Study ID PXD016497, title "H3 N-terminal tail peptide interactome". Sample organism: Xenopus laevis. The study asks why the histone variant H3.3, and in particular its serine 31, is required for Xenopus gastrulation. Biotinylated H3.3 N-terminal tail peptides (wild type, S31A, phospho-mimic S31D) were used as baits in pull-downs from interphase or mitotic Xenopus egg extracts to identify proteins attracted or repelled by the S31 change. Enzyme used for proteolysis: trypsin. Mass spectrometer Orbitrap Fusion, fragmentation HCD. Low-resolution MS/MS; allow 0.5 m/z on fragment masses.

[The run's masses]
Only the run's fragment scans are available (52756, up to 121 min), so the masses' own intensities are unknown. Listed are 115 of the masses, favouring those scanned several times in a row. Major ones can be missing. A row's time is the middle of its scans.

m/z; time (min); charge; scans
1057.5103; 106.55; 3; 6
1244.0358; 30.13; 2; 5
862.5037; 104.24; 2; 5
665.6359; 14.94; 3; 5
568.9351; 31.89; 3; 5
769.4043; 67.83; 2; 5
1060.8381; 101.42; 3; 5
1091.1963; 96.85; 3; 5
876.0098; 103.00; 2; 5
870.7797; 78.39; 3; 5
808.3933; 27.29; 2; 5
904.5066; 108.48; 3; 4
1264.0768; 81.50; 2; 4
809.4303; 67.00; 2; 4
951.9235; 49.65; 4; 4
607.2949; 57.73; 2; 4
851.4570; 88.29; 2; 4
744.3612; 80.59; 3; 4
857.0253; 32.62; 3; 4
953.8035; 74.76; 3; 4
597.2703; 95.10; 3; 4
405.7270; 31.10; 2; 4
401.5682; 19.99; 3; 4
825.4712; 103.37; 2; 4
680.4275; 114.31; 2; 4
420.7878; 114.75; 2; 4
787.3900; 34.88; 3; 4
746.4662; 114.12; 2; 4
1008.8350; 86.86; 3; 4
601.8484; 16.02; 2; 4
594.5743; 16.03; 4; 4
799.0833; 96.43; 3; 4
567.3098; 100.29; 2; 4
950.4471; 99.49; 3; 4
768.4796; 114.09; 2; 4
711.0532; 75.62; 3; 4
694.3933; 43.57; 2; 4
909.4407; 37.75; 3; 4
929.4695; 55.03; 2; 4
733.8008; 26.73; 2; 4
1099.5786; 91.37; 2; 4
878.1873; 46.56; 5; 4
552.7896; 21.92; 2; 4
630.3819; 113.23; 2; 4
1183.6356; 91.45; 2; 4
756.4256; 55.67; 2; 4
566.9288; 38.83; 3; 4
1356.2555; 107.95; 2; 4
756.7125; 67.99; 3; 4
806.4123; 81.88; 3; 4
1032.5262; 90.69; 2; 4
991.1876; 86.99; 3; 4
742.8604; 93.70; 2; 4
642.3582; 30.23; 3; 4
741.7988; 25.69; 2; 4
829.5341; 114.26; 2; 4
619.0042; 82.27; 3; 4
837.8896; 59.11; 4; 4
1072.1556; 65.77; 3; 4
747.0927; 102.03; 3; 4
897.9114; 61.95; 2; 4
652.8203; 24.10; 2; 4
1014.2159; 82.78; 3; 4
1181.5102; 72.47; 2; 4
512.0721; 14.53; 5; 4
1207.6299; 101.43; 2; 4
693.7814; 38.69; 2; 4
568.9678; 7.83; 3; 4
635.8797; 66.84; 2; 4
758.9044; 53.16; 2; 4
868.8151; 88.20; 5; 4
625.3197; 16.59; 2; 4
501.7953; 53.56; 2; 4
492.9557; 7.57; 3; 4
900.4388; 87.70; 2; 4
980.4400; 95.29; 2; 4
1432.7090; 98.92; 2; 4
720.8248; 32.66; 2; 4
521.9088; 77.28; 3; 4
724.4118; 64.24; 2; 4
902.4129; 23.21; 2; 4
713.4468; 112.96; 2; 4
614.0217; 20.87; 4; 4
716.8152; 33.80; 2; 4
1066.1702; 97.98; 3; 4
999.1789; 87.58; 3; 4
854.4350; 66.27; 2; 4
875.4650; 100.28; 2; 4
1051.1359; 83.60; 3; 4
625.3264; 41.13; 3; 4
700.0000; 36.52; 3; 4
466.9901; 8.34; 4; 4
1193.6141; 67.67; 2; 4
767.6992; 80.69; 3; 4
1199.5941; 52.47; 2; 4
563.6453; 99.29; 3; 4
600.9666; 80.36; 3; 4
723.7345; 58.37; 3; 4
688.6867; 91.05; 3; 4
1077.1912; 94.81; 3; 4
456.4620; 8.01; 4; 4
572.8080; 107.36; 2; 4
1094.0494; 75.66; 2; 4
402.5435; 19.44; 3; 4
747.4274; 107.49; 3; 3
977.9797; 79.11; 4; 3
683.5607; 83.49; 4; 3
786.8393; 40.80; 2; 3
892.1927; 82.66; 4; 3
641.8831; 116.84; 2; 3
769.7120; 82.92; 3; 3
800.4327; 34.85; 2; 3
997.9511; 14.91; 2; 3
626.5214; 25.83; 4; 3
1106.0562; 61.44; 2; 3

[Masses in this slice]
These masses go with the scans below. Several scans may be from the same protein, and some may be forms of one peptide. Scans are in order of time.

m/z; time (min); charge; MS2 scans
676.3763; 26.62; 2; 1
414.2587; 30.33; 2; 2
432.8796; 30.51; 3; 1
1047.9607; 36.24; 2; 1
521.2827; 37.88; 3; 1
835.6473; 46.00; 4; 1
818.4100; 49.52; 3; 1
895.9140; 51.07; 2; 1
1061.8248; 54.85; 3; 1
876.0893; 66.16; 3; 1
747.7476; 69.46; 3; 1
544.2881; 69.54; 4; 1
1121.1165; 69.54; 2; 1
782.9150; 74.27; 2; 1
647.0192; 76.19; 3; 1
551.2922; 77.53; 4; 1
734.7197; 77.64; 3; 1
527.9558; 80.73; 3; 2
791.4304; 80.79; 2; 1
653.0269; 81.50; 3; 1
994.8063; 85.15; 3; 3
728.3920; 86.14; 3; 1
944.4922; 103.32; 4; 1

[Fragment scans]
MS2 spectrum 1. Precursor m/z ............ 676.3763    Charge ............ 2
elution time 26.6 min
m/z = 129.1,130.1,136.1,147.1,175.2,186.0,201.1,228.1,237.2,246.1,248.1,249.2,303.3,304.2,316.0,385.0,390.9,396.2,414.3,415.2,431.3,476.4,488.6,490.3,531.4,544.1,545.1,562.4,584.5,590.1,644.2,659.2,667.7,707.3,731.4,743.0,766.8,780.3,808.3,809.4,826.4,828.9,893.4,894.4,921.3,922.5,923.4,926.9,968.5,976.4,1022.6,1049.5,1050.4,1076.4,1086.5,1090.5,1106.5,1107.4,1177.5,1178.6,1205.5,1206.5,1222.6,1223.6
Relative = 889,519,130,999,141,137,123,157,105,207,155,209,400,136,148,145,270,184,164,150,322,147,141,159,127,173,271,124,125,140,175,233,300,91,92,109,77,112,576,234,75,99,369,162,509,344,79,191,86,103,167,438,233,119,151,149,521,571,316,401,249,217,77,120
Leading candidate: LNRFNYIQGVK
Est. probability: 0.99
Source protein: Cytosolic non-specific dipeptidase (cndp2.L, Q6DJK5)
What each peak is: 147.1 -> y(1), 129.1 -> y(1)-18, 808.3 -> b(6), 1106.5 -> b(9), 921.3 -> b(7), 1049.5 -> b(8), 303.3 -> y(3), 922.5 -> b(7) 13C, 431.3 -> y(4), 667.7 -> precursor-18(2+), 1205.5 -> b(10), 809.4 -> b(6) 13C, 1050.4 -> b(8) 13C, 1206.5 -> b(10) 13C, 246.1 -> y(2), 228.1 -> b(2), 136.1 -> Imm-Y, 531.4 -> b(4), 780.3 -> a(6), 707.3 -> y(6), 968.5 -> y(8)

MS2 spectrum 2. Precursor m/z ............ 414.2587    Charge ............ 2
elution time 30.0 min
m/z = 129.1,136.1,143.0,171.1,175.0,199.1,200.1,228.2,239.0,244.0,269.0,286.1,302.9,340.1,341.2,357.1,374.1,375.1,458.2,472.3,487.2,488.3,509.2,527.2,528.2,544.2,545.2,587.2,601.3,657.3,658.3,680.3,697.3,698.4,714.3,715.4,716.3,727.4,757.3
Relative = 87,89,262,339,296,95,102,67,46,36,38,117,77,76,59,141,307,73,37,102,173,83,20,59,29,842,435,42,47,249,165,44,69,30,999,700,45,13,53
Leading candidate: IGLGIAQR
Est. probability: 0.99
Source protein: Glyoxylate reductase/hydroxypyruvate reductase (LOC398508, Q6NTT1)
What each peak is: 714.3 -> y(7), 544.2 -> y(5), 171.1 -> b(2), 374.1 -> y(3), 175.0 -> y(1), 143.0 -> a(2), 657.3 -> y(6), 487.2 -> y(4), 357.1 -> y(3)-17, 286.1 -> y(2)-17, 302.9 -> y(2), 375.1 -> y(3) 13C, 697.3 -> y(7)-17, 341.2 -> b(4), 527.2 -> y(5)-17, 244.0 -> y(4)(2+), 698.4 -> y(7)-17 13C

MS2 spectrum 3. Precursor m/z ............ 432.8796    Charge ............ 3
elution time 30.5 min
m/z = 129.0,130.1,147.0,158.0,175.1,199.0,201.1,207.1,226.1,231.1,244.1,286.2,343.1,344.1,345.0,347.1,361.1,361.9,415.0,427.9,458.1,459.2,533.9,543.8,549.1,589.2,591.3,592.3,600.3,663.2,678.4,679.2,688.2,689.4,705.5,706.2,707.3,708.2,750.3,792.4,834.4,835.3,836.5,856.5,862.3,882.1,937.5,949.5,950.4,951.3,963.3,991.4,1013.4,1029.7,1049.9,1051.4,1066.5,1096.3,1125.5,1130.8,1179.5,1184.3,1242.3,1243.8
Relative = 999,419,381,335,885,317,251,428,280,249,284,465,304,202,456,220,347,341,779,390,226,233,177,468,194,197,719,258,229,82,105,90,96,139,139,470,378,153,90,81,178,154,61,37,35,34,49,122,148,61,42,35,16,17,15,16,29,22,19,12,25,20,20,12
Leading candidate: LSFDKDGMVER
Est. probability: 0.99
Source protein: Transaldolase (XELAEV_18022141mg, A0A974HNE9)
What each peak is: 175.1 -> y(1), 591.3 -> y(5) or b(5), 706.2 -> y(6), 286.2 -> y(2)-18, 201.1 -> b(2), 549.1 -> y(9)(2+), 834.4 -> y(7), 949.5 -> y(8), 688.2 -> b(6)-18 or y(6)-18, 1096.3 -> y(9)

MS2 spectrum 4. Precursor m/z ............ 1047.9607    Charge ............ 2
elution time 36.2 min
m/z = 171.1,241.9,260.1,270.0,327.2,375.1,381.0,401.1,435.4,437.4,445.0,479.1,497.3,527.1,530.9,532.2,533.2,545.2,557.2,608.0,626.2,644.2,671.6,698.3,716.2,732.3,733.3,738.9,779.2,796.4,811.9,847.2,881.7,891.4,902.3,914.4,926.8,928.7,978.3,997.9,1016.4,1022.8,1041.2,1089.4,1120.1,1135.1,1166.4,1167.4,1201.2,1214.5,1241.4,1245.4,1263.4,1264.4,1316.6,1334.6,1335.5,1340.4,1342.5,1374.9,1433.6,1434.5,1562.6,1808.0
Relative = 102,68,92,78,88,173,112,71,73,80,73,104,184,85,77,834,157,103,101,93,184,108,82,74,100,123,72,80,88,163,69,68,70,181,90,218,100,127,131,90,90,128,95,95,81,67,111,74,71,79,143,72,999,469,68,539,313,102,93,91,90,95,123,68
Leading candidate: STVGSTEVAPSTEDSDPMER
Est. probability: 0.99
Source protein: Vasodilator-stimulated phosphoprotein (vasp.L, Q6GQB0)
What each peak is: 1263.4 -> y(11), 532.2 -> y(4), 1334.6 -> y(12), 1264.4 -> y(11) 13C, 1335.5 -> y(12) 13C, 533.2 -> b(6), 978.3 -> y(8), 1562.6 -> y(14), 1166.4 -> y(10), 644.2 -> b(7)-18, 171.1 -> b(2)-18, 716.2 -> y(6)-18, 1434.5 -> y(13) 13C, 260.1 -> a(3), 1016.4 -> b(11), 1433.6 -> y(13), 327.2 -> b(4)-18, 270.0 -> b(3)-18, 1167.4 -> y(10) 13C, 1245.4 -> y(11)-18, 1316.6 -> y(12)-18

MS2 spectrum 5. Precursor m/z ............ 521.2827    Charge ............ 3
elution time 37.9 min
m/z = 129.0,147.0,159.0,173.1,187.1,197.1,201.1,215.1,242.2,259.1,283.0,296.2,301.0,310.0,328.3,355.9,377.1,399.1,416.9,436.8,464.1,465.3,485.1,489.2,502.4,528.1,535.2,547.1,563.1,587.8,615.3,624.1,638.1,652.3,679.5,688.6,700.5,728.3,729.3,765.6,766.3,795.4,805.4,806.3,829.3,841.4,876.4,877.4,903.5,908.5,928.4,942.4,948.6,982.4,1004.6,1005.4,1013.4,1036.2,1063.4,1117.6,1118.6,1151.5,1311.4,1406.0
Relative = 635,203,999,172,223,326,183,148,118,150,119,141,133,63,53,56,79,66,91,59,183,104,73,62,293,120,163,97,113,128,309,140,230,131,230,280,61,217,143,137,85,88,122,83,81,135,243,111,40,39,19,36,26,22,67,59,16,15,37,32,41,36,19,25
Leading candidate: SVEELKAELVSTEK
Est. probability: 0.99
Source protein: Glyoxylate reductase/hydroxypyruvate reductase (LOC398508, Q6NTT1)
What each peak is: 159.0 -> a(2), 129.0 -> y(1)-18, 615.3 -> y(11)-17(2+) or y(11)-18(2+), 688.6 -> y(12)(2+), 876.4 -> y(8), 679.5 -> y(12)-18(2+), 187.1 -> b(2), 147.0 -> y(1), 464.1 -> y(4), 259.1 -> y(2)-17, 624.1 -> y(11)(2+), 805.4 -> y(7), 563.1 -> y(5), 877.4 -> y(8) 13C, 806.3 -> y(7) 13C, 377.1 -> y(3), 1004.6 -> y(9), 1117.6 -> y(10), 982.4 -> b(9)-17

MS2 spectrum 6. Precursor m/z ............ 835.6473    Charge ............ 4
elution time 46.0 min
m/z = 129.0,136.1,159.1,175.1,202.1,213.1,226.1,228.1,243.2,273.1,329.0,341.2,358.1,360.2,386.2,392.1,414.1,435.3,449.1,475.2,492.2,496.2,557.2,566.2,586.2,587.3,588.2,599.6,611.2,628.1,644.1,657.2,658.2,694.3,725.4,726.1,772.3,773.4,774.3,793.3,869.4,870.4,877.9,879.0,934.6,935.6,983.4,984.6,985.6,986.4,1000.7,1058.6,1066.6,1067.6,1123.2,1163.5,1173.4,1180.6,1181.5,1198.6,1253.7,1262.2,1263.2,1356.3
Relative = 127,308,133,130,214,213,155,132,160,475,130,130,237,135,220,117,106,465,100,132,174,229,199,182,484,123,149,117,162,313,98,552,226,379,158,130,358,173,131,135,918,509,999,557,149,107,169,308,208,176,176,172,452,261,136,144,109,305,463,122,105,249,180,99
Leading candidate: ASNLENSTYDLYTIPKDTDSQNPDAPEGKR
Est. probability: 0.99
Source protein: Coatomer subunit alpha (copa.L, A0A8J0TIC5)
What each peak is: 877.9 -> y(16)(2+), 869.4 -> y(8), 657.2 -> y(6), 870.4 -> y(8) 13C, 586.2 -> y(5), 273.1 -> b(3), 435.3 -> y(8)(2+), 1181.5 -> y(11)-17, 1066.6 -> y(19)(2+), 772.3 -> y(7), 136.1 -> Imm-Y, 984.6 -> y(18)(2+), 1180.6 -> y(21)(2+), 1262.2 -> y(22)(2+), 358.1 -> a(4), 658.2 -> y(6) 13C, 386.2 -> b(4), 492.2 -> y(9)(2+), 773.4 -> y(7) 13C, 983.4 -> y(9), 611.2 -> b(6)-18, 934.6 -> y(17)(2+), 1123.2 -> y(20)(2+), 360.2 -> y(3), 159.1 -> b(2), 175.1 -> y(1), 587.3 -> y(5) 13C, 1198.6 -> y(11), 1356.3 -> y(24)(2+)

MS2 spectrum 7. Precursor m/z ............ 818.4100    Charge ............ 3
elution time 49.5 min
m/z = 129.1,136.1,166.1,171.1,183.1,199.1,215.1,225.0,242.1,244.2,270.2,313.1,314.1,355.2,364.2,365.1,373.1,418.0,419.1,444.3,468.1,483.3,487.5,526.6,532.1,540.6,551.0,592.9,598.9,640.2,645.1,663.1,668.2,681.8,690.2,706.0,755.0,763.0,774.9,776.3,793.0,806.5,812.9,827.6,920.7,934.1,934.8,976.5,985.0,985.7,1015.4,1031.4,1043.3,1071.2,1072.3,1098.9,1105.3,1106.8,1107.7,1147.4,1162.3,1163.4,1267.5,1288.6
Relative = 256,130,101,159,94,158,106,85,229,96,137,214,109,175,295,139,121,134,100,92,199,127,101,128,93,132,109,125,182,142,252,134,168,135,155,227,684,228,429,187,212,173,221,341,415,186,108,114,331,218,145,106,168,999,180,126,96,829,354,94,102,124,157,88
Leading candidate: [+42.0106]-AQAGDEWELSKENVQPLRQGR
Est. probability: 0.99
Source protein: Bub1b protein (Bub1b, Q6GPT5)
What each peak is: 1071.2 -> y(18)(2+), 1106.8 -> y(19)(2+), 774.9 -> y(20)-18(3+), 920.7 -> y(15)(2+), 827.6 -> y(14)(2+), 985.0 -> y(16)(2+), 242.1 -> b(2), 763.0 -> y(13)(2+), 313.1 -> b(3), 468.1 -> b(5)-17, 598.9 -> y(10)(2+), 663.1 -> y(11)(2+), 215.1 -> y(2)-17

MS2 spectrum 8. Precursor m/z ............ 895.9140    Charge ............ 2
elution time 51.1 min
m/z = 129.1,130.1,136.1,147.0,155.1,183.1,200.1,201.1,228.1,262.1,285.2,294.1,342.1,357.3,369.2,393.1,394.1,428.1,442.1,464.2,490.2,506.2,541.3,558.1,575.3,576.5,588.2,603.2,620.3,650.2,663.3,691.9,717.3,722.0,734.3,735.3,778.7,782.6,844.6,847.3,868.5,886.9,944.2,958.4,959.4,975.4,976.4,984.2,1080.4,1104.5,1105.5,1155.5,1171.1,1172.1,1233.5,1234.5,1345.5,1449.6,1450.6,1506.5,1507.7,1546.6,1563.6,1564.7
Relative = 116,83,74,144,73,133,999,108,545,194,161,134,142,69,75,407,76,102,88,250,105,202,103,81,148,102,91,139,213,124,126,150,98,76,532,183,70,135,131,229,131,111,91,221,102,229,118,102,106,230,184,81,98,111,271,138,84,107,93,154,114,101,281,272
Leading candidate: NLGGSEEEQINNIMDK
Est. probability: 0.99
Source protein: Transaldolase (XELAEV_18022141mg, A0A974HNE9)
What each peak is: 200.1 -> a(2), 228.1 -> b(2), 734.3 -> y(6), 393.1 -> y(3), 1563.6 -> y(14), 1564.7 -> y(14) 13C, 1233.5 -> y(10), 1104.5 -> y(9), 847.3 -> y(7), 975.4 -> y(8), 958.4 -> y(8)-17, 620.3 -> y(5), 506.2 -> y(4), 262.1 -> y(2), 1105.5 -> y(9) 13C, 735.3 -> y(6) 13C, 285.2 -> b(3), 1506.5 -> y(13), 147.0 -> y(1), 342.1 -> b(4), 603.2 -> y(5)-17, 1234.5 -> y(10) 13C, 782.6 -> y(14)(2+), 976.4 -> y(8) 13C, 129.1 -> y(1)-18, 1507.7 -> y(13) 13C, 886.9 -> precursor-18(2+), 1449.6 -> y(12), 541.3 -> b(6)-17, 959.4 -> y(8)-17 13C, 1546.6 -> y(14)-17, 717.3 -> y(6)-17, 1450.6 -> y(12) 13C, 944.2 -> b(9), 1345.5 -> y(11)-17, 558.1 -> b(6), 394.1 -> y(3) 13C

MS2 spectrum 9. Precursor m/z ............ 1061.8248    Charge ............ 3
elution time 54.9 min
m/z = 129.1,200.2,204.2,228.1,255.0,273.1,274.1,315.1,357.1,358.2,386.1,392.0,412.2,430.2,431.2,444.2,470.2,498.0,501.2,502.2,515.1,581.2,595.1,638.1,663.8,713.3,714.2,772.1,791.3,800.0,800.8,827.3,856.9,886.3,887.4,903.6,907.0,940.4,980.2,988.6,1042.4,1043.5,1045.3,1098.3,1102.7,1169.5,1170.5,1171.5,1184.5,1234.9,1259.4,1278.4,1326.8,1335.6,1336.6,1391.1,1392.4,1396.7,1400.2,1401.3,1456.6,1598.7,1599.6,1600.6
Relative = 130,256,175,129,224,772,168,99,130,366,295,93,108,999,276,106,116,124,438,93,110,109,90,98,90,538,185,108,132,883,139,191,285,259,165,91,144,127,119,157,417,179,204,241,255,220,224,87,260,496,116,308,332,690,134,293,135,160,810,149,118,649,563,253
Against scan 6, this peptide measures about 156.11 Da lighter. Recurring here: scan 6's b(3) and b(4). Moved by the same mass, divided by the ion's charge: that scan's y(3) to 204.2 (y(2) here), y(5) to 430.2 (y(4) here), y(6) to 501.2 (y(5) here), y(8) to 713.3 (y(7) here), y(8)(2+) to 357.1 (y(7)(2+) here).
Leading candidate: ASNLENSTYDLYTIPKDTDSQNPDAPEGK
Est. probability: 0.99
Source protein: Coatomer subunit alpha (copa.L, A0A8J0TIC5)
What each peak is: 430.2 -> y(4), 800.0 -> y(15)(2+), 273.1 -> b(3), 1598.7 -> y(15), 1599.6 -> y(15) 13C, 713.3 -> y(7), 1234.9 -> y(22)(2+), 501.2 -> y(5), 1042.4 -> y(10), 358.2 -> a(4), 1278.4 -> y(23)(2+), 386.1 -> b(4), 1391.1 -> y(25)-17(2+) or y(25)-18(2+), 431.2 -> y(4) 13C, 1184.5 -> y(21)(2+), 1102.7 -> y(20)(2+), 1170.5 -> b(21)-17(2+) or b(21)-18(2+), 255.0 -> b(3)-18, 1045.3 -> y(19)(2+), 827.3 -> y(8), 714.2 -> y(7) 13C, 1043.5 -> y(10) 13C, 204.2 -> y(2), 988.6 -> y(18)(2+), 907.0 -> y(17)(2+), 129.1 -> y(1)-18, 357.1 -> y(7)(2+), 1456.6 -> y(26)(2+), 515.1 -> b(5), 412.2 -> y(4)-18, 315.1 -> y(3)-18 or b(6)(2+), 502.2 -> y(5) 13C

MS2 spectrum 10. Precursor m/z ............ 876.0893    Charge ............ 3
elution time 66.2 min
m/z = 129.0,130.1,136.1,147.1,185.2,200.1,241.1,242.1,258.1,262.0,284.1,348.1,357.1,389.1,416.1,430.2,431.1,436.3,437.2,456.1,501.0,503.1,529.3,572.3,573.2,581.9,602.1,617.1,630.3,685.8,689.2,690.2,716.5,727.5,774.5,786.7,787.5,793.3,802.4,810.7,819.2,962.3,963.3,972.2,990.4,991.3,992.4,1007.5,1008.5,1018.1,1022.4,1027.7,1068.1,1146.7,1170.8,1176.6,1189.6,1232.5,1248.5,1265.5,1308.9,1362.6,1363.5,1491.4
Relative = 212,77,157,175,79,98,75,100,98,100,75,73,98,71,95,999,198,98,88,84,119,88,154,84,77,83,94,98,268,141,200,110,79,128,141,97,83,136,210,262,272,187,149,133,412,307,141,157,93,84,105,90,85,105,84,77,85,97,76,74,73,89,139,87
Leading candidate: SRGDWSISTPGSMQEITYTVPADK
Est. probability: 0.99
Source protein: Far upstream element-binding protein 3 (fubp3.L, A0A8J1LFS0)
What each peak is: 430.2 -> y(4), 990.4 -> b(9), 991.3 -> b(9) 13C, 819.2 -> y(15)(2+), 630.3 -> y(6), 129.0 -> y(1)-18, 802.4 -> b(7), 689.2 -> b(6), 431.1 -> y(4) 13C, 147.1 -> y(1), 136.1 -> Imm-Y, 1007.5 -> y(9), 529.3 -> y(5), 793.3 -> y(7), 690.2 -> b(6) 13C, 262.0 -> y(2), 416.1 -> b(4), 602.1 -> b(5), 1008.5 -> y(9) 13C, 1362.6 -> b(13), 284.1 -> b(3)-17

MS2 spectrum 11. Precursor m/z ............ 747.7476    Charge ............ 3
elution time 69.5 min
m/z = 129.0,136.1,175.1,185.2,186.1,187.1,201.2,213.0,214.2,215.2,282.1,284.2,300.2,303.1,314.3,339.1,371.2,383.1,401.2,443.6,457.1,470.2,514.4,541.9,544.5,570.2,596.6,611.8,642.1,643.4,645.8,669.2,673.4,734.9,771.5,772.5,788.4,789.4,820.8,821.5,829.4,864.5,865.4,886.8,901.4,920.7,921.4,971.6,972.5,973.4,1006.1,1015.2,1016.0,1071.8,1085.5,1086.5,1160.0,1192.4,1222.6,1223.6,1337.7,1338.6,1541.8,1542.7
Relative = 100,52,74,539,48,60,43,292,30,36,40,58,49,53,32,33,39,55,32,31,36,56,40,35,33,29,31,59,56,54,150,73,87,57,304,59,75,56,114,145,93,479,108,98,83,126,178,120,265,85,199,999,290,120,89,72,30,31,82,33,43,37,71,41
Leading candidate: VISTLSVGFDHLALDEIKQR
Est. probability: 0.99
Source protein: Glyoxylate reductase/hydroxypyruvate reductase (LOC398508, Q6NTT1)
What each peak is: 1015.2 -> y(18)(2+), 185.2 -> a(2), 864.5 -> y(15)(2+), 771.5 -> y(13)(2+), 213.0 -> b(2), 972.5 -> y(8), 1006.1 -> y(18)-18(2+), 921.4 -> y(16)(2+), 1071.8 -> y(19)(2+), 971.6 -> y(17)(2+), 820.8 -> y(14)(2+), 1085.5 -> y(9), 673.4 -> y(5), 973.4 -> y(8) 13C, 901.4 -> y(7), 1222.6 -> y(10), 788.4 -> y(6), 175.1 -> y(1), 1086.5 -> y(9) 13C, 1541.8 -> y(13), 611.8 -> y(10)(2+), 383.1 -> b(4)-18, 303.1 -> y(2), 300.2 -> b(3), 1337.7 -> y(11), 1542.7 -> y(13) 13C, 514.4 -> b(5), 282.1 -> b(3)-18, 1338.6 -> y(11) 13C, 1223.6 -> y(10) 13C, 401.2 -> b(4)

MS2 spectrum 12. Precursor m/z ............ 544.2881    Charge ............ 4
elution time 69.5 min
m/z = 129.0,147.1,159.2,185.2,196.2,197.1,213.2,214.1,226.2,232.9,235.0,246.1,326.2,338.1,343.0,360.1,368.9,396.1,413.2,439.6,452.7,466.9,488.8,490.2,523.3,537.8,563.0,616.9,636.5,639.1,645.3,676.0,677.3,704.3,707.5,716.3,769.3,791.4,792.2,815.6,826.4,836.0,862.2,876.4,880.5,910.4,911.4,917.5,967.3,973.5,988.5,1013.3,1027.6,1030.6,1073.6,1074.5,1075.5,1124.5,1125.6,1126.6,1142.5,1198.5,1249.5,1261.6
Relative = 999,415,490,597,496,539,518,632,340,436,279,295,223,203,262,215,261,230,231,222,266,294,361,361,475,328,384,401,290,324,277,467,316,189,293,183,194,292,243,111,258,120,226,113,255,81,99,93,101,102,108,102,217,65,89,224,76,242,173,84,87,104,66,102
Leading candidate: QIPDLAFKHPFELDTFQK
Est. probability: 0.90
Source protein: Helicase SKI2W (skiv2l.L, A0A8J1LGY7)
What each peak is: 129.0 -> y(1)-18, 214.1 -> a(2), 523.3 -> y(4), 147.1 -> y(1), 563.0 -> y(9)(2+), 645.3 -> y(16)(3+), 826.4 -> b(14)(2+), 880.5 -> y(7), 1124.5 -> y(9), 1027.6 -> y(8), 769.3 -> b(13)(2+) or y(12)(2+), 1125.6 -> y(9) 13C, 1261.6 -> y(10), 967.3 -> y(16)(2+)

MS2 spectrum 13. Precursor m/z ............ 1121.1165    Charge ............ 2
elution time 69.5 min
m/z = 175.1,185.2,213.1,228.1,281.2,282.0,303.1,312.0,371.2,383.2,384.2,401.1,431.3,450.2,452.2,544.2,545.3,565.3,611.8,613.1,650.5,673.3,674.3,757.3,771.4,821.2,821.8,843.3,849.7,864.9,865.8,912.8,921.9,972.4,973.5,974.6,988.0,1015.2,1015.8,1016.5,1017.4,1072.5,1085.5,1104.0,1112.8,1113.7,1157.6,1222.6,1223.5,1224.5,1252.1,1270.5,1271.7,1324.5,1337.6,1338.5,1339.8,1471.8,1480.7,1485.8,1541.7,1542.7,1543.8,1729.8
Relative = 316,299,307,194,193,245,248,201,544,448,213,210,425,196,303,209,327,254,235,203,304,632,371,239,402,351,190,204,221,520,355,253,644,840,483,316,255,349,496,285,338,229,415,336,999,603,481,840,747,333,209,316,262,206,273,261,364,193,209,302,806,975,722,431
The same neutral mass as scan 11, at another charge and at about the same time. Recurring here: scan 11's y(10), y(10)(2+), y(11), y(13), y(13)(2+), y(14)(2+), y(15)(2+) and y(18)(2+).
Leading candidate: VISTLSVGFDHLALDEIKQR
Est. probability: 0.99
Source protein: Glyoxylate reductase/hydroxypyruvate reductase (LOC398508, Q6NTT1)
What each peak is: 972.4 -> y(8), 1222.6 -> y(10), 1541.7 -> y(13), 1223.5 -> y(10) 13C, 673.3 -> y(5), 864.9 -> y(15)(2+), 973.5 -> y(8) 13C, 383.2 -> b(4)-18, 431.3 -> y(3), 1085.5 -> y(9), 771.4 -> y(13)(2+), 821.2 -> y(14)(2+), 1015.2 -> y(18)(2+), 175.1 -> y(1), 213.1 -> b(2), 185.2 -> a(2), 1337.6 -> y(11), 1338.5 -> y(11) 13C, 303.1 -> y(2), 282.0 -> b(3)-18, 757.3 -> b(8), 611.8 -> y(10)(2+), 401.1 -> b(4), 544.2 -> y(4)

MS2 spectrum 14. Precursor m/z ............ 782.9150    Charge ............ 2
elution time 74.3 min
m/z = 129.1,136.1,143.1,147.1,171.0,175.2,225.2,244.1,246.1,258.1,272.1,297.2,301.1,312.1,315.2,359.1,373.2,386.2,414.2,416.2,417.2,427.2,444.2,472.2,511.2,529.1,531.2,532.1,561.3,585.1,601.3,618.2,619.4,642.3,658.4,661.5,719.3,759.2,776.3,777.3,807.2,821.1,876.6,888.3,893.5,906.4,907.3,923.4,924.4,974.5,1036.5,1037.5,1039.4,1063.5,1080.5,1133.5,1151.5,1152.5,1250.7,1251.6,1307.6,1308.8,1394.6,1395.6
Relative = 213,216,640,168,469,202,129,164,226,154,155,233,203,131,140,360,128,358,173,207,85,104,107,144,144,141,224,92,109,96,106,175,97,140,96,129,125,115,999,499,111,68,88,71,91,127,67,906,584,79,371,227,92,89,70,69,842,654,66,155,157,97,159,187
Leading candidate: GISGVDLFGTSDAVVK
Est. probability: 0.99
Source protein: Coatomer subunit alpha (copa.L, A0A8J0TIC5)
What each peak is: 776.3 -> y(8), 923.4 -> y(9), 1151.5 -> y(11), 1152.5 -> y(11) 13C, 143.1 -> a(2), 924.4 -> y(9) 13C, 777.3 -> y(8) 13C, 171.0 -> b(2), 1036.5 -> y(10), 386.2 -> a(5), 297.2 -> b(4)-18, 1037.5 -> y(10) 13C, 246.1 -> y(2), 531.2 -> y(5), 129.1 -> y(1)-18, 416.2 -> y(4), 618.2 -> y(6), 414.2 -> b(5), 147.1 -> y(1), 1394.6 -> y(14), 1307.6 -> y(13), 258.1 -> b(3), 511.2 -> b(6)-18, 529.1 -> b(6), 315.2 -> b(4), 642.3 -> b(7), 719.3 -> y(7), 601.3 -> y(6)-17, 532.1 -> y(5) 13C, 1133.5 -> y(11)-18, 1250.7 -> y(12)

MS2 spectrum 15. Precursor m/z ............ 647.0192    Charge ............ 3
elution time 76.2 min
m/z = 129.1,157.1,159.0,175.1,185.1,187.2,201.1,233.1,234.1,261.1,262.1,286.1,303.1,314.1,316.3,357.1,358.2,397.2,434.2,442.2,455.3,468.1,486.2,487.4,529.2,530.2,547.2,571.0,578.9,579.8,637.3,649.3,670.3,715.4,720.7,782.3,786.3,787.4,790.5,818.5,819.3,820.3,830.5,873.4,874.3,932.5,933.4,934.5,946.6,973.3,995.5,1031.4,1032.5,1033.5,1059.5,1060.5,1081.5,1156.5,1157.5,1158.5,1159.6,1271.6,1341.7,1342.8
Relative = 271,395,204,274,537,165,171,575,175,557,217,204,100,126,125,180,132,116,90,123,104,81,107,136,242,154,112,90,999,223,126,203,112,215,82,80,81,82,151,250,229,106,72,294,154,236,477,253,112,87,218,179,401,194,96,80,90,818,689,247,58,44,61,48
Leading candidate: LAEWVAIPSVSAWPEKR
Est. probability: 0.99
Source protein: a variant or close relative of Cytosolic non-specific dipeptidase (cndp2.L, Q6DJK5)
What each peak is: 578.9 -> y(10)(2+), 1156.5 -> y(10), 1157.5 -> y(10) 13C, 185.1 -> b(2), 157.1 -> a(2), 873.4 -> y(7), 175.1 -> y(1), 529.2 -> y(4), 715.4 -> y(5), 286.1 -> a(3) or y(2)-17, 159.0 -> Imm-W, 874.3 -> y(7) 13C, 314.1 -> b(3), 670.3 -> b(6), 303.1 -> y(2), 1059.5 -> y(9), 720.7 -> y(13)(2+), 786.3 -> y(6), 1060.5 -> y(9) 13C

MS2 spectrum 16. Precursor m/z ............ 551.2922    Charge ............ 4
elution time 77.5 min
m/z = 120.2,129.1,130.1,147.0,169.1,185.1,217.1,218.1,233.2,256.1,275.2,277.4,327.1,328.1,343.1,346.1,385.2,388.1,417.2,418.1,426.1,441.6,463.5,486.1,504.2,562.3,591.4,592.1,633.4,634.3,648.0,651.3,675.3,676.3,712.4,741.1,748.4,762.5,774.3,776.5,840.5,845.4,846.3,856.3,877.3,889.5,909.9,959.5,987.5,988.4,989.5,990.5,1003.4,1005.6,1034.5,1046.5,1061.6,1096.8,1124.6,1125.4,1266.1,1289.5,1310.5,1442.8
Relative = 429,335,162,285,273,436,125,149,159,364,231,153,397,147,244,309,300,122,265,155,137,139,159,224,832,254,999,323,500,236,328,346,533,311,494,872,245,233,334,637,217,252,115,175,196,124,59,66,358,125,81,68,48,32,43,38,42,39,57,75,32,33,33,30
Leading candidate: WRFPSLSLHGIEGAFSAAGAK
Est. probability: 0.99
Source protein: Cytosolic non-specific dipeptidase (cndp2.L, Q6DJK5)
What each peak is: 591.4 -> b(10)(2+), 741.1 -> b(13)(2+), 504.2 -> y(6), 776.5 -> b(14)(2+), 712.4 -> b(12)(2+), 120.2 -> Imm-F, 987.5 -> b(8), 651.3 -> y(7), 129.1 -> y(1)-18, 648.0 -> b(11)(2+), 346.1 -> y(4), 147.0 -> y(1), 417.2 -> y(5), 343.1 -> b(2), 275.2 -> y(3), 856.3 -> b(7)-18, 218.1 -> y(2), 988.4 -> b(8) 13C, 959.5 -> a(8), 1124.6 -> b(9), 1310.5 -> y(14)-18

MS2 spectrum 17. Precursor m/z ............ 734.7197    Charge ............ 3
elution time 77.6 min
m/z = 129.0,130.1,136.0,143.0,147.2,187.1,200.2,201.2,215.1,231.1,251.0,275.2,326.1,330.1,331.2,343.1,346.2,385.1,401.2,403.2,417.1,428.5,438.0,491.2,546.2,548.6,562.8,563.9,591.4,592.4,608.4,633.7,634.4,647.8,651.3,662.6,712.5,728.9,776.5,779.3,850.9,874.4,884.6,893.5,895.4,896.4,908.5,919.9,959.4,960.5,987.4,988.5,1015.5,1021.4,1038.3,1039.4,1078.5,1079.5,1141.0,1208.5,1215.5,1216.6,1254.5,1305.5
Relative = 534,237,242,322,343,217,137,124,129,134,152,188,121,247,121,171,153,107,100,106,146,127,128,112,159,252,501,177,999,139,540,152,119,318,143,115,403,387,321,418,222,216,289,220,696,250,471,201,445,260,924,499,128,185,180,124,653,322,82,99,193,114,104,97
The same neutral mass as scan 16, in a different charge state and at about the same time. Shared peaks include scan 16's b(11)(2+), b(12)(2+), b(14)(2+), y(1), y(3), y(4), y(5) and y(7).
Leading candidate: WRFPSLSLHGIEGAFSAAGAK
Est. probability: 0.99
Source protein: Cytosolic non-specific dipeptidase (cndp2.L, Q6DJK5)
What each peak is: 591.4 -> b(10)(2+), 987.4 -> b(8), 1078.5 -> y(12), 608.4 -> y(13)(2+), 129.0 -> y(1)-18, 562.8 -> b(9)(2+), 988.5 -> b(8) 13C, 908.5 -> y(10), 779.3 -> y(9), 712.5 -> b(12)(2+), 728.9 -> precursor-18(3+), 147.2 -> y(1), 1079.5 -> y(12) 13C, 776.5 -> b(14)(2+), 647.8 -> b(11)(2+), 884.6 -> b(16)-18(2+), 893.5 -> b(16)(2+), 874.4 -> b(7), 919.9 -> b(17)-18(2+), 1215.5 -> y(13), 275.2 -> y(3), 1021.4 -> y(11), 343.1 -> b(2), 346.2 -> y(4), 417.1 -> y(5), 651.3 -> y(7), 326.1 -> b(2)-17 or y(7)(2+), 662.6 -> b(19)(3+), 1216.6 -> y(13) 13C

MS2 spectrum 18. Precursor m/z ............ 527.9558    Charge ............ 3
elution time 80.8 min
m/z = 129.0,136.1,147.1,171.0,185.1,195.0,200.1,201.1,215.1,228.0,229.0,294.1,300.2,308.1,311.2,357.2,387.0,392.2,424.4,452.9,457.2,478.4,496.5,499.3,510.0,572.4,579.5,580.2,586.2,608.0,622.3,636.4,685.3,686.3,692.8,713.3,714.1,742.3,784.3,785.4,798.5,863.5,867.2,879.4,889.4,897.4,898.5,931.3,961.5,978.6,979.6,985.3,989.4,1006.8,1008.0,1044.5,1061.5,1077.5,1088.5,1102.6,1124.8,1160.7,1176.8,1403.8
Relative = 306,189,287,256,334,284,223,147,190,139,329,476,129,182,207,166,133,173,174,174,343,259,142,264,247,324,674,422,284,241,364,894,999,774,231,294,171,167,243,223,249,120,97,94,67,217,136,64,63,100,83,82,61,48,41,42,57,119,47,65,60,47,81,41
Leading candidate: KQELVDALVEYFK
Est. probability: 0.99
Source protein: DNA helicase (xrcc6.L, Q6AZR6)
What each peak is: 685.3 -> y(5), 294.1 -> y(2), 457.2 -> y(3), 229.0 -> a(2), 129.0 -> y(1)-18 or b(2)(2+), 713.3 -> b(6), 147.1 -> y(1), 586.2 -> y(4), 499.3 -> b(4), 798.5 -> y(6), 784.3 -> b(7), 897.4 -> b(8), 136.1 -> Imm-Y, 714.1 -> b(6) 13C, 357.2 -> b(6)(2+), 898.5 -> b(8) 13C, 978.6 -> b(9)-18

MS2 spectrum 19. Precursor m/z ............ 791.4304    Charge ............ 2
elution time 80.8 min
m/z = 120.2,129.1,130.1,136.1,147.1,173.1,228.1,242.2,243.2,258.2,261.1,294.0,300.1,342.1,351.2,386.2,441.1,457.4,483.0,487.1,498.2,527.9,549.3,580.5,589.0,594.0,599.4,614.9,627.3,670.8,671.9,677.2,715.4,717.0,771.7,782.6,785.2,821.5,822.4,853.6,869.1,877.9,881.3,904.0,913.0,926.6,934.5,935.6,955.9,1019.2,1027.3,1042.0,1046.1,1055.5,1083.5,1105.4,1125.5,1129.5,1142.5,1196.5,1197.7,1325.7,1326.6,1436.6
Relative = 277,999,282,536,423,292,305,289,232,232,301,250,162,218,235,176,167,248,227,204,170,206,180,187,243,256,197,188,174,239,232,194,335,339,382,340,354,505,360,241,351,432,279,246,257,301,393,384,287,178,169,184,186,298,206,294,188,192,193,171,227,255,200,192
The same neutral mass as scan 18, at another charge and at about the same time. The peaks in common include scan 18's y(1), y(2) and y(3).
Leading candidate: KQELVDALVEYFK
Est. probability: 0.99
Source protein: DNA helicase (xrcc6.L, Q6AZR6)
What each peak is: 129.1 -> y(1)-18, 136.1 -> Imm-Y, 147.1 -> y(1), 782.6 -> precursor-18(2+), 120.2 -> Imm-F, 1325.7 -> y(11), 294.0 -> y(2), 457.4 -> y(3), 1083.5 -> y(9), 1326.6 -> y(11) 13C, 1436.6 -> y(12)-17, 1125.5 -> b(10), 580.5 -> b(5)-18, 386.2 -> b(3), 1196.5 -> y(10)

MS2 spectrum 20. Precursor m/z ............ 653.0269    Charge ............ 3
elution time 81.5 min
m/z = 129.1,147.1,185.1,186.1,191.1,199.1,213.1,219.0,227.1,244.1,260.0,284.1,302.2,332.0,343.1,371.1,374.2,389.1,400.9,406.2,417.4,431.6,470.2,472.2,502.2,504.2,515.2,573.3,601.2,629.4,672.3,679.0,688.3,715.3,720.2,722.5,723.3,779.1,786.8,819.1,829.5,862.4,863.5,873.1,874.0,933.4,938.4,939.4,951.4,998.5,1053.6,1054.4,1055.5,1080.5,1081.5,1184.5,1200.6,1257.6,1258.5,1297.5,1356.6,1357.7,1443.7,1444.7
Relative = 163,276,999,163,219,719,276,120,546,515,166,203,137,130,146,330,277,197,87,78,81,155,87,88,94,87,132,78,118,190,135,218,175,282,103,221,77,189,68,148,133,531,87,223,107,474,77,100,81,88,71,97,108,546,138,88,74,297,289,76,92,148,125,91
Against scan 13, the neutral mass is about 284.16 Da lighter. The peaks in common include that scan's b(2). Shifted by that mass: that scan's y(3) to 147.1 (y(1) here), y(4) to 260.0 (y(2) here), y(5) to 389.1 (y(3) here), y(8) to 688.3 (y(6) here), y(10) to 938.4 (y(8) here).
Leading candidate: VISTLSVGFDHLALDEIK
Est. probability: 0.99
Source protein: Glyoxylate reductase/hydroxypyruvate reductase (LOC398508, Q6NTT1)
What each peak is: 185.1 -> a(2), 1257.6 -> y(11), 1258.5 -> y(11) 13C, 147.1 -> y(1), 213.1 -> b(2), 873.1 -> y(16)(2+), 722.5 -> y(13)(2+), 679.0 -> y(12)(2+), 389.1 -> y(3), 629.4 -> y(11)(2+), 779.1 -> y(14)(2+), 688.3 -> y(6), 260.0 -> y(2), 129.1 -> y(1)-18, 829.5 -> y(15)(2+), 1443.7 -> y(13), 601.2 -> b(6) or y(10)(2+), 1356.6 -> y(12), 1444.7 -> y(13) 13C, 504.2 -> y(4), 573.3 -> a(6), 938.4 -> y(8), 1200.6 -> y(10), 1053.6 -> y(9)

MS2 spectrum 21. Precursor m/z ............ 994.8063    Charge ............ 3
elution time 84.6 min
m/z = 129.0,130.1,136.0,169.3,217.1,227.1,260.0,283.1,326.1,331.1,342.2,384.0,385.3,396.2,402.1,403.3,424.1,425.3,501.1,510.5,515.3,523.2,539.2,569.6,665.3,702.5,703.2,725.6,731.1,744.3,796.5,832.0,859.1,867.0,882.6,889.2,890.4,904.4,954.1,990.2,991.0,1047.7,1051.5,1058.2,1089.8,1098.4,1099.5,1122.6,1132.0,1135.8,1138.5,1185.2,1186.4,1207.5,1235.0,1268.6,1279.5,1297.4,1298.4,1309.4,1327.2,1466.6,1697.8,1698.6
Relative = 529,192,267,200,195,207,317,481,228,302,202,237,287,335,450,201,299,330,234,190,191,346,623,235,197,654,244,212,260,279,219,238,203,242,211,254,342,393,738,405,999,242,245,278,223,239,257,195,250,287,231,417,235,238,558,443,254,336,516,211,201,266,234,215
Leading candidate: SGDAAIVEM[+15.9949]IPGKPMCVESFSDYPPLGR
Est. probability: 0.90
Source protein: Elongation factor 1-alpha, oocyte form (eef1ao, P17507)
What each peak is: 702.5 -> y(6), 539.2 -> y(5), 1235.0 -> y(22)(2+), 402.1 -> b(5), 1268.6 -> b(13)-17, 1185.2 -> y(21)(2+), 990.2 -> y(18)(2+), 904.4 -> y(8), 890.4 -> b(9), 260.0 -> b(3), 331.1 -> b(4), 424.1 -> y(4)-18, 136.0 -> Imm-Y, 1132.0 -> b(22)-18(2+), 1051.5 -> y(9), 384.0 -> b(5)-18, 1697.8 -> y(15), 1138.5 -> y(10), 1698.6 -> y(15) 13C, 515.3 -> b(6)

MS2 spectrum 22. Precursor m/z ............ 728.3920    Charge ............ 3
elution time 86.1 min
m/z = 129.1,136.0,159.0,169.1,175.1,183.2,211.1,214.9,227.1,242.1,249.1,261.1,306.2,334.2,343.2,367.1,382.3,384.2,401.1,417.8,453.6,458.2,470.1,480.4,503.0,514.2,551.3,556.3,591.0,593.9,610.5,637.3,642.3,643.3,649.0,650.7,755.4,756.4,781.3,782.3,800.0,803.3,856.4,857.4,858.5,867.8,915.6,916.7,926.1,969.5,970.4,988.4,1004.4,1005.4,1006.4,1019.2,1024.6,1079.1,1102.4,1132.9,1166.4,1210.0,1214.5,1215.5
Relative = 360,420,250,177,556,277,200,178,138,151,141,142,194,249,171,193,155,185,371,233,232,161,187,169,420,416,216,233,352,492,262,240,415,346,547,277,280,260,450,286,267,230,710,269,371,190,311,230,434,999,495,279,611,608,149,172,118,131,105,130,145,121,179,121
Leading candidate: FWDTRSPNPLLTLQLPER
Est. probability: 0.99
Source protein: Rae1 protein homolog (XELAEV_18043499mg, A0A974H2F2)
What each peak is: 969.5 -> y(8), 856.4 -> y(7), 1004.4 -> b(8), 175.1 -> y(1), 970.4 -> y(8) 13C, 503.0 -> b(8)(2+), 514.2 -> y(4), 642.3 -> y(5), 401.1 -> y(3), 755.4 -> y(6), 857.4 -> y(7) 13C, 159.0 -> Imm-W, 334.2 -> b(2), 551.3 -> b(9)(2+), 306.2 -> a(2), 867.8 -> y(15)(2+), 384.2 -> y(3)-17, 1214.5 -> b(10), 1215.5 -> b(10) 13C

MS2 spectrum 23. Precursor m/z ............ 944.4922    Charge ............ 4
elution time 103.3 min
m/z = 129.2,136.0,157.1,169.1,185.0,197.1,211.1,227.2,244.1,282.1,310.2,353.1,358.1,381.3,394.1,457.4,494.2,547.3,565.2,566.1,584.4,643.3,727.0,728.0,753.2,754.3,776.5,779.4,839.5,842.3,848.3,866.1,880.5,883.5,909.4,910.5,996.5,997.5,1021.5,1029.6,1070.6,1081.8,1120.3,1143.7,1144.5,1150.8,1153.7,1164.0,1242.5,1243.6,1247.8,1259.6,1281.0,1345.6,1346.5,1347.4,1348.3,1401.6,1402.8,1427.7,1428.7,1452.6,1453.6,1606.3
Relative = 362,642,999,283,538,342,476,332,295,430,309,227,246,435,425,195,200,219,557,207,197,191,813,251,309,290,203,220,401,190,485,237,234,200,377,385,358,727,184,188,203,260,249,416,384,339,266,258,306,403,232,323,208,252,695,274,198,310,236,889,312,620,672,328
Leading candidate: SPPVLAPLFPEVEVPKEHWAVPLDSNSPVADFYK
Est. probability: 0.90
Source protein: Helicase SKI2W (skiv2l.L, A0A8J1LGY7)
What each peak is: 157.1 -> a(2), 727.0 -> y(13)(2+), 1453.6 -> y(13) 13C, 136.0 -> Imm-Y, 1452.6 -> y(13), 565.2 -> b(6), 185.0 -> b(2), 381.3 -> b(4), 282.1 -> b(3), 839.5 -> y(7), 1150.8 -> y(20)(2+), 1606.3 -> y(28)(2+), 310.2 -> y(2), 1242.5 -> y(11), 1247.8 -> b(12), 353.1 -> a(4), 547.3 -> b(6)-18, 566.1 -> b(6) 13C, 776.5 -> y(14)(2+), 494.2 -> b(5), 883.5 -> b(24)(3+), 457.4 -> y(3), 643.3 -> y(5)

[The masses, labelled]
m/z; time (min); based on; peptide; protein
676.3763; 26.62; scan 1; LNRFNYIQGVK; cndp2.L
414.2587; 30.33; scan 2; IGLGIAQR; Glyoxylate reductase/hydroxypyruvate reductase (Q6NTT1)
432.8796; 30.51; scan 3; LSFDKDGMVER; Transaldolase (A0A974HNE9)
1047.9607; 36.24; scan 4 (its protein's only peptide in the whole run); STVGSTEVAPSTEDSDPMER; vasp.L (rests on one peptide)
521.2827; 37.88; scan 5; SVEELKAELVSTEK; Glyoxylate reductase/hydroxypyruvate reductase (Q6NTT1)
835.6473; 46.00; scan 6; ASNLENSTYDLYTIPKDTDSQNPDAPEGKR; copa.L
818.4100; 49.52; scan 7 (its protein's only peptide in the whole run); [+42.0106]-AQAGDEWELSKENVQPLRQGR; Bub1b (rests on one peptide)
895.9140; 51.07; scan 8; NLGGSEEEQINNIMDK; Transaldolase (A0A974HNE9)
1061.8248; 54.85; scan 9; ASNLENSTYDLYTIPKDTDSQNPDAPEGK; copa.L
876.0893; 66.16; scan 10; SRGDWSISTPGSMQEITYTVPADK; fubp3.L
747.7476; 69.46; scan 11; VISTLSVGFDHLALDEIKQR; Glyoxylate reductase/hydroxypyruvate reductase (Q6NTT1)
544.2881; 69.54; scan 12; QIPDLAFKHPFELDTFQK; skiv2l.L
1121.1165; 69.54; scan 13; VISTLSVGFDHLALDEIKQR; Glyoxylate reductase/hydroxypyruvate reductase (Q6NTT1)
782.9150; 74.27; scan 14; GISGVDLFGTSDAVVK; copa.L
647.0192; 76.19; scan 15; LAEWVAIPSVSAWPEKR; a variant or close relative of cndp2.L
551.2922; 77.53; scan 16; WRFPSLSLHGIEGAFSAAGAK; cndp2.L
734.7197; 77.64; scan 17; WRFPSLSLHGIEGAFSAAGAK; cndp2.L
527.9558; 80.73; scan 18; KQELVDALVEYFK; xrcc6.L
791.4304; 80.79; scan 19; KQELVDALVEYFK; xrcc6.L
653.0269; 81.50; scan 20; VISTLSVGFDHLALDEIK; Glyoxylate reductase/hydroxypyruvate reductase (Q6NTT1)
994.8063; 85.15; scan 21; SGDAAIVEM[+15.9949]IPGKPMCVESFSDYPPLGR; eef1ao
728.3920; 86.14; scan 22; FWDTRSPNPLLTLQLPER; Rae1 protein homolog (A0A974H2F2)
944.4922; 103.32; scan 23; SPPVLAPLFPEVEVPKEHWAVPLDSNSPVADFYK; skiv2l.L

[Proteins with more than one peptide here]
- Scans 1, 15, 16 and 17: 3 peptides of Cytosolic non-specific dipeptidase (cndp2.L, Q6DJK5) or of its close relatives.
- Scans 2, 5, 11, 13 and 20: 4 peptides of Glyoxylate reductase/hydroxypyruvate reductase (LOC398508, Q6NTT1). These scans cover residues 92-111, 179-186 and 206-219 of its 343 residues.
- Scans 3 and 8: 2 peptides of Transaldolase (XELAEV_18022141mg, A0A974HNE9). These scans cover residues 72-87 and 112-122 of its 375 residues.
- Scans 6, 9 and 14: 3 peptides of Coatomer subunit alpha (copa.L, A0A8J0TIC5). These scans cover residues 183-198 and 399-428 of its 1240 residues.
- Scans 12 and 23: 2 peptides of Helicase SKI2W (skiv2l.L, A0A8J1LGY7). These scans cover residues 266-317 of its 1249 residues.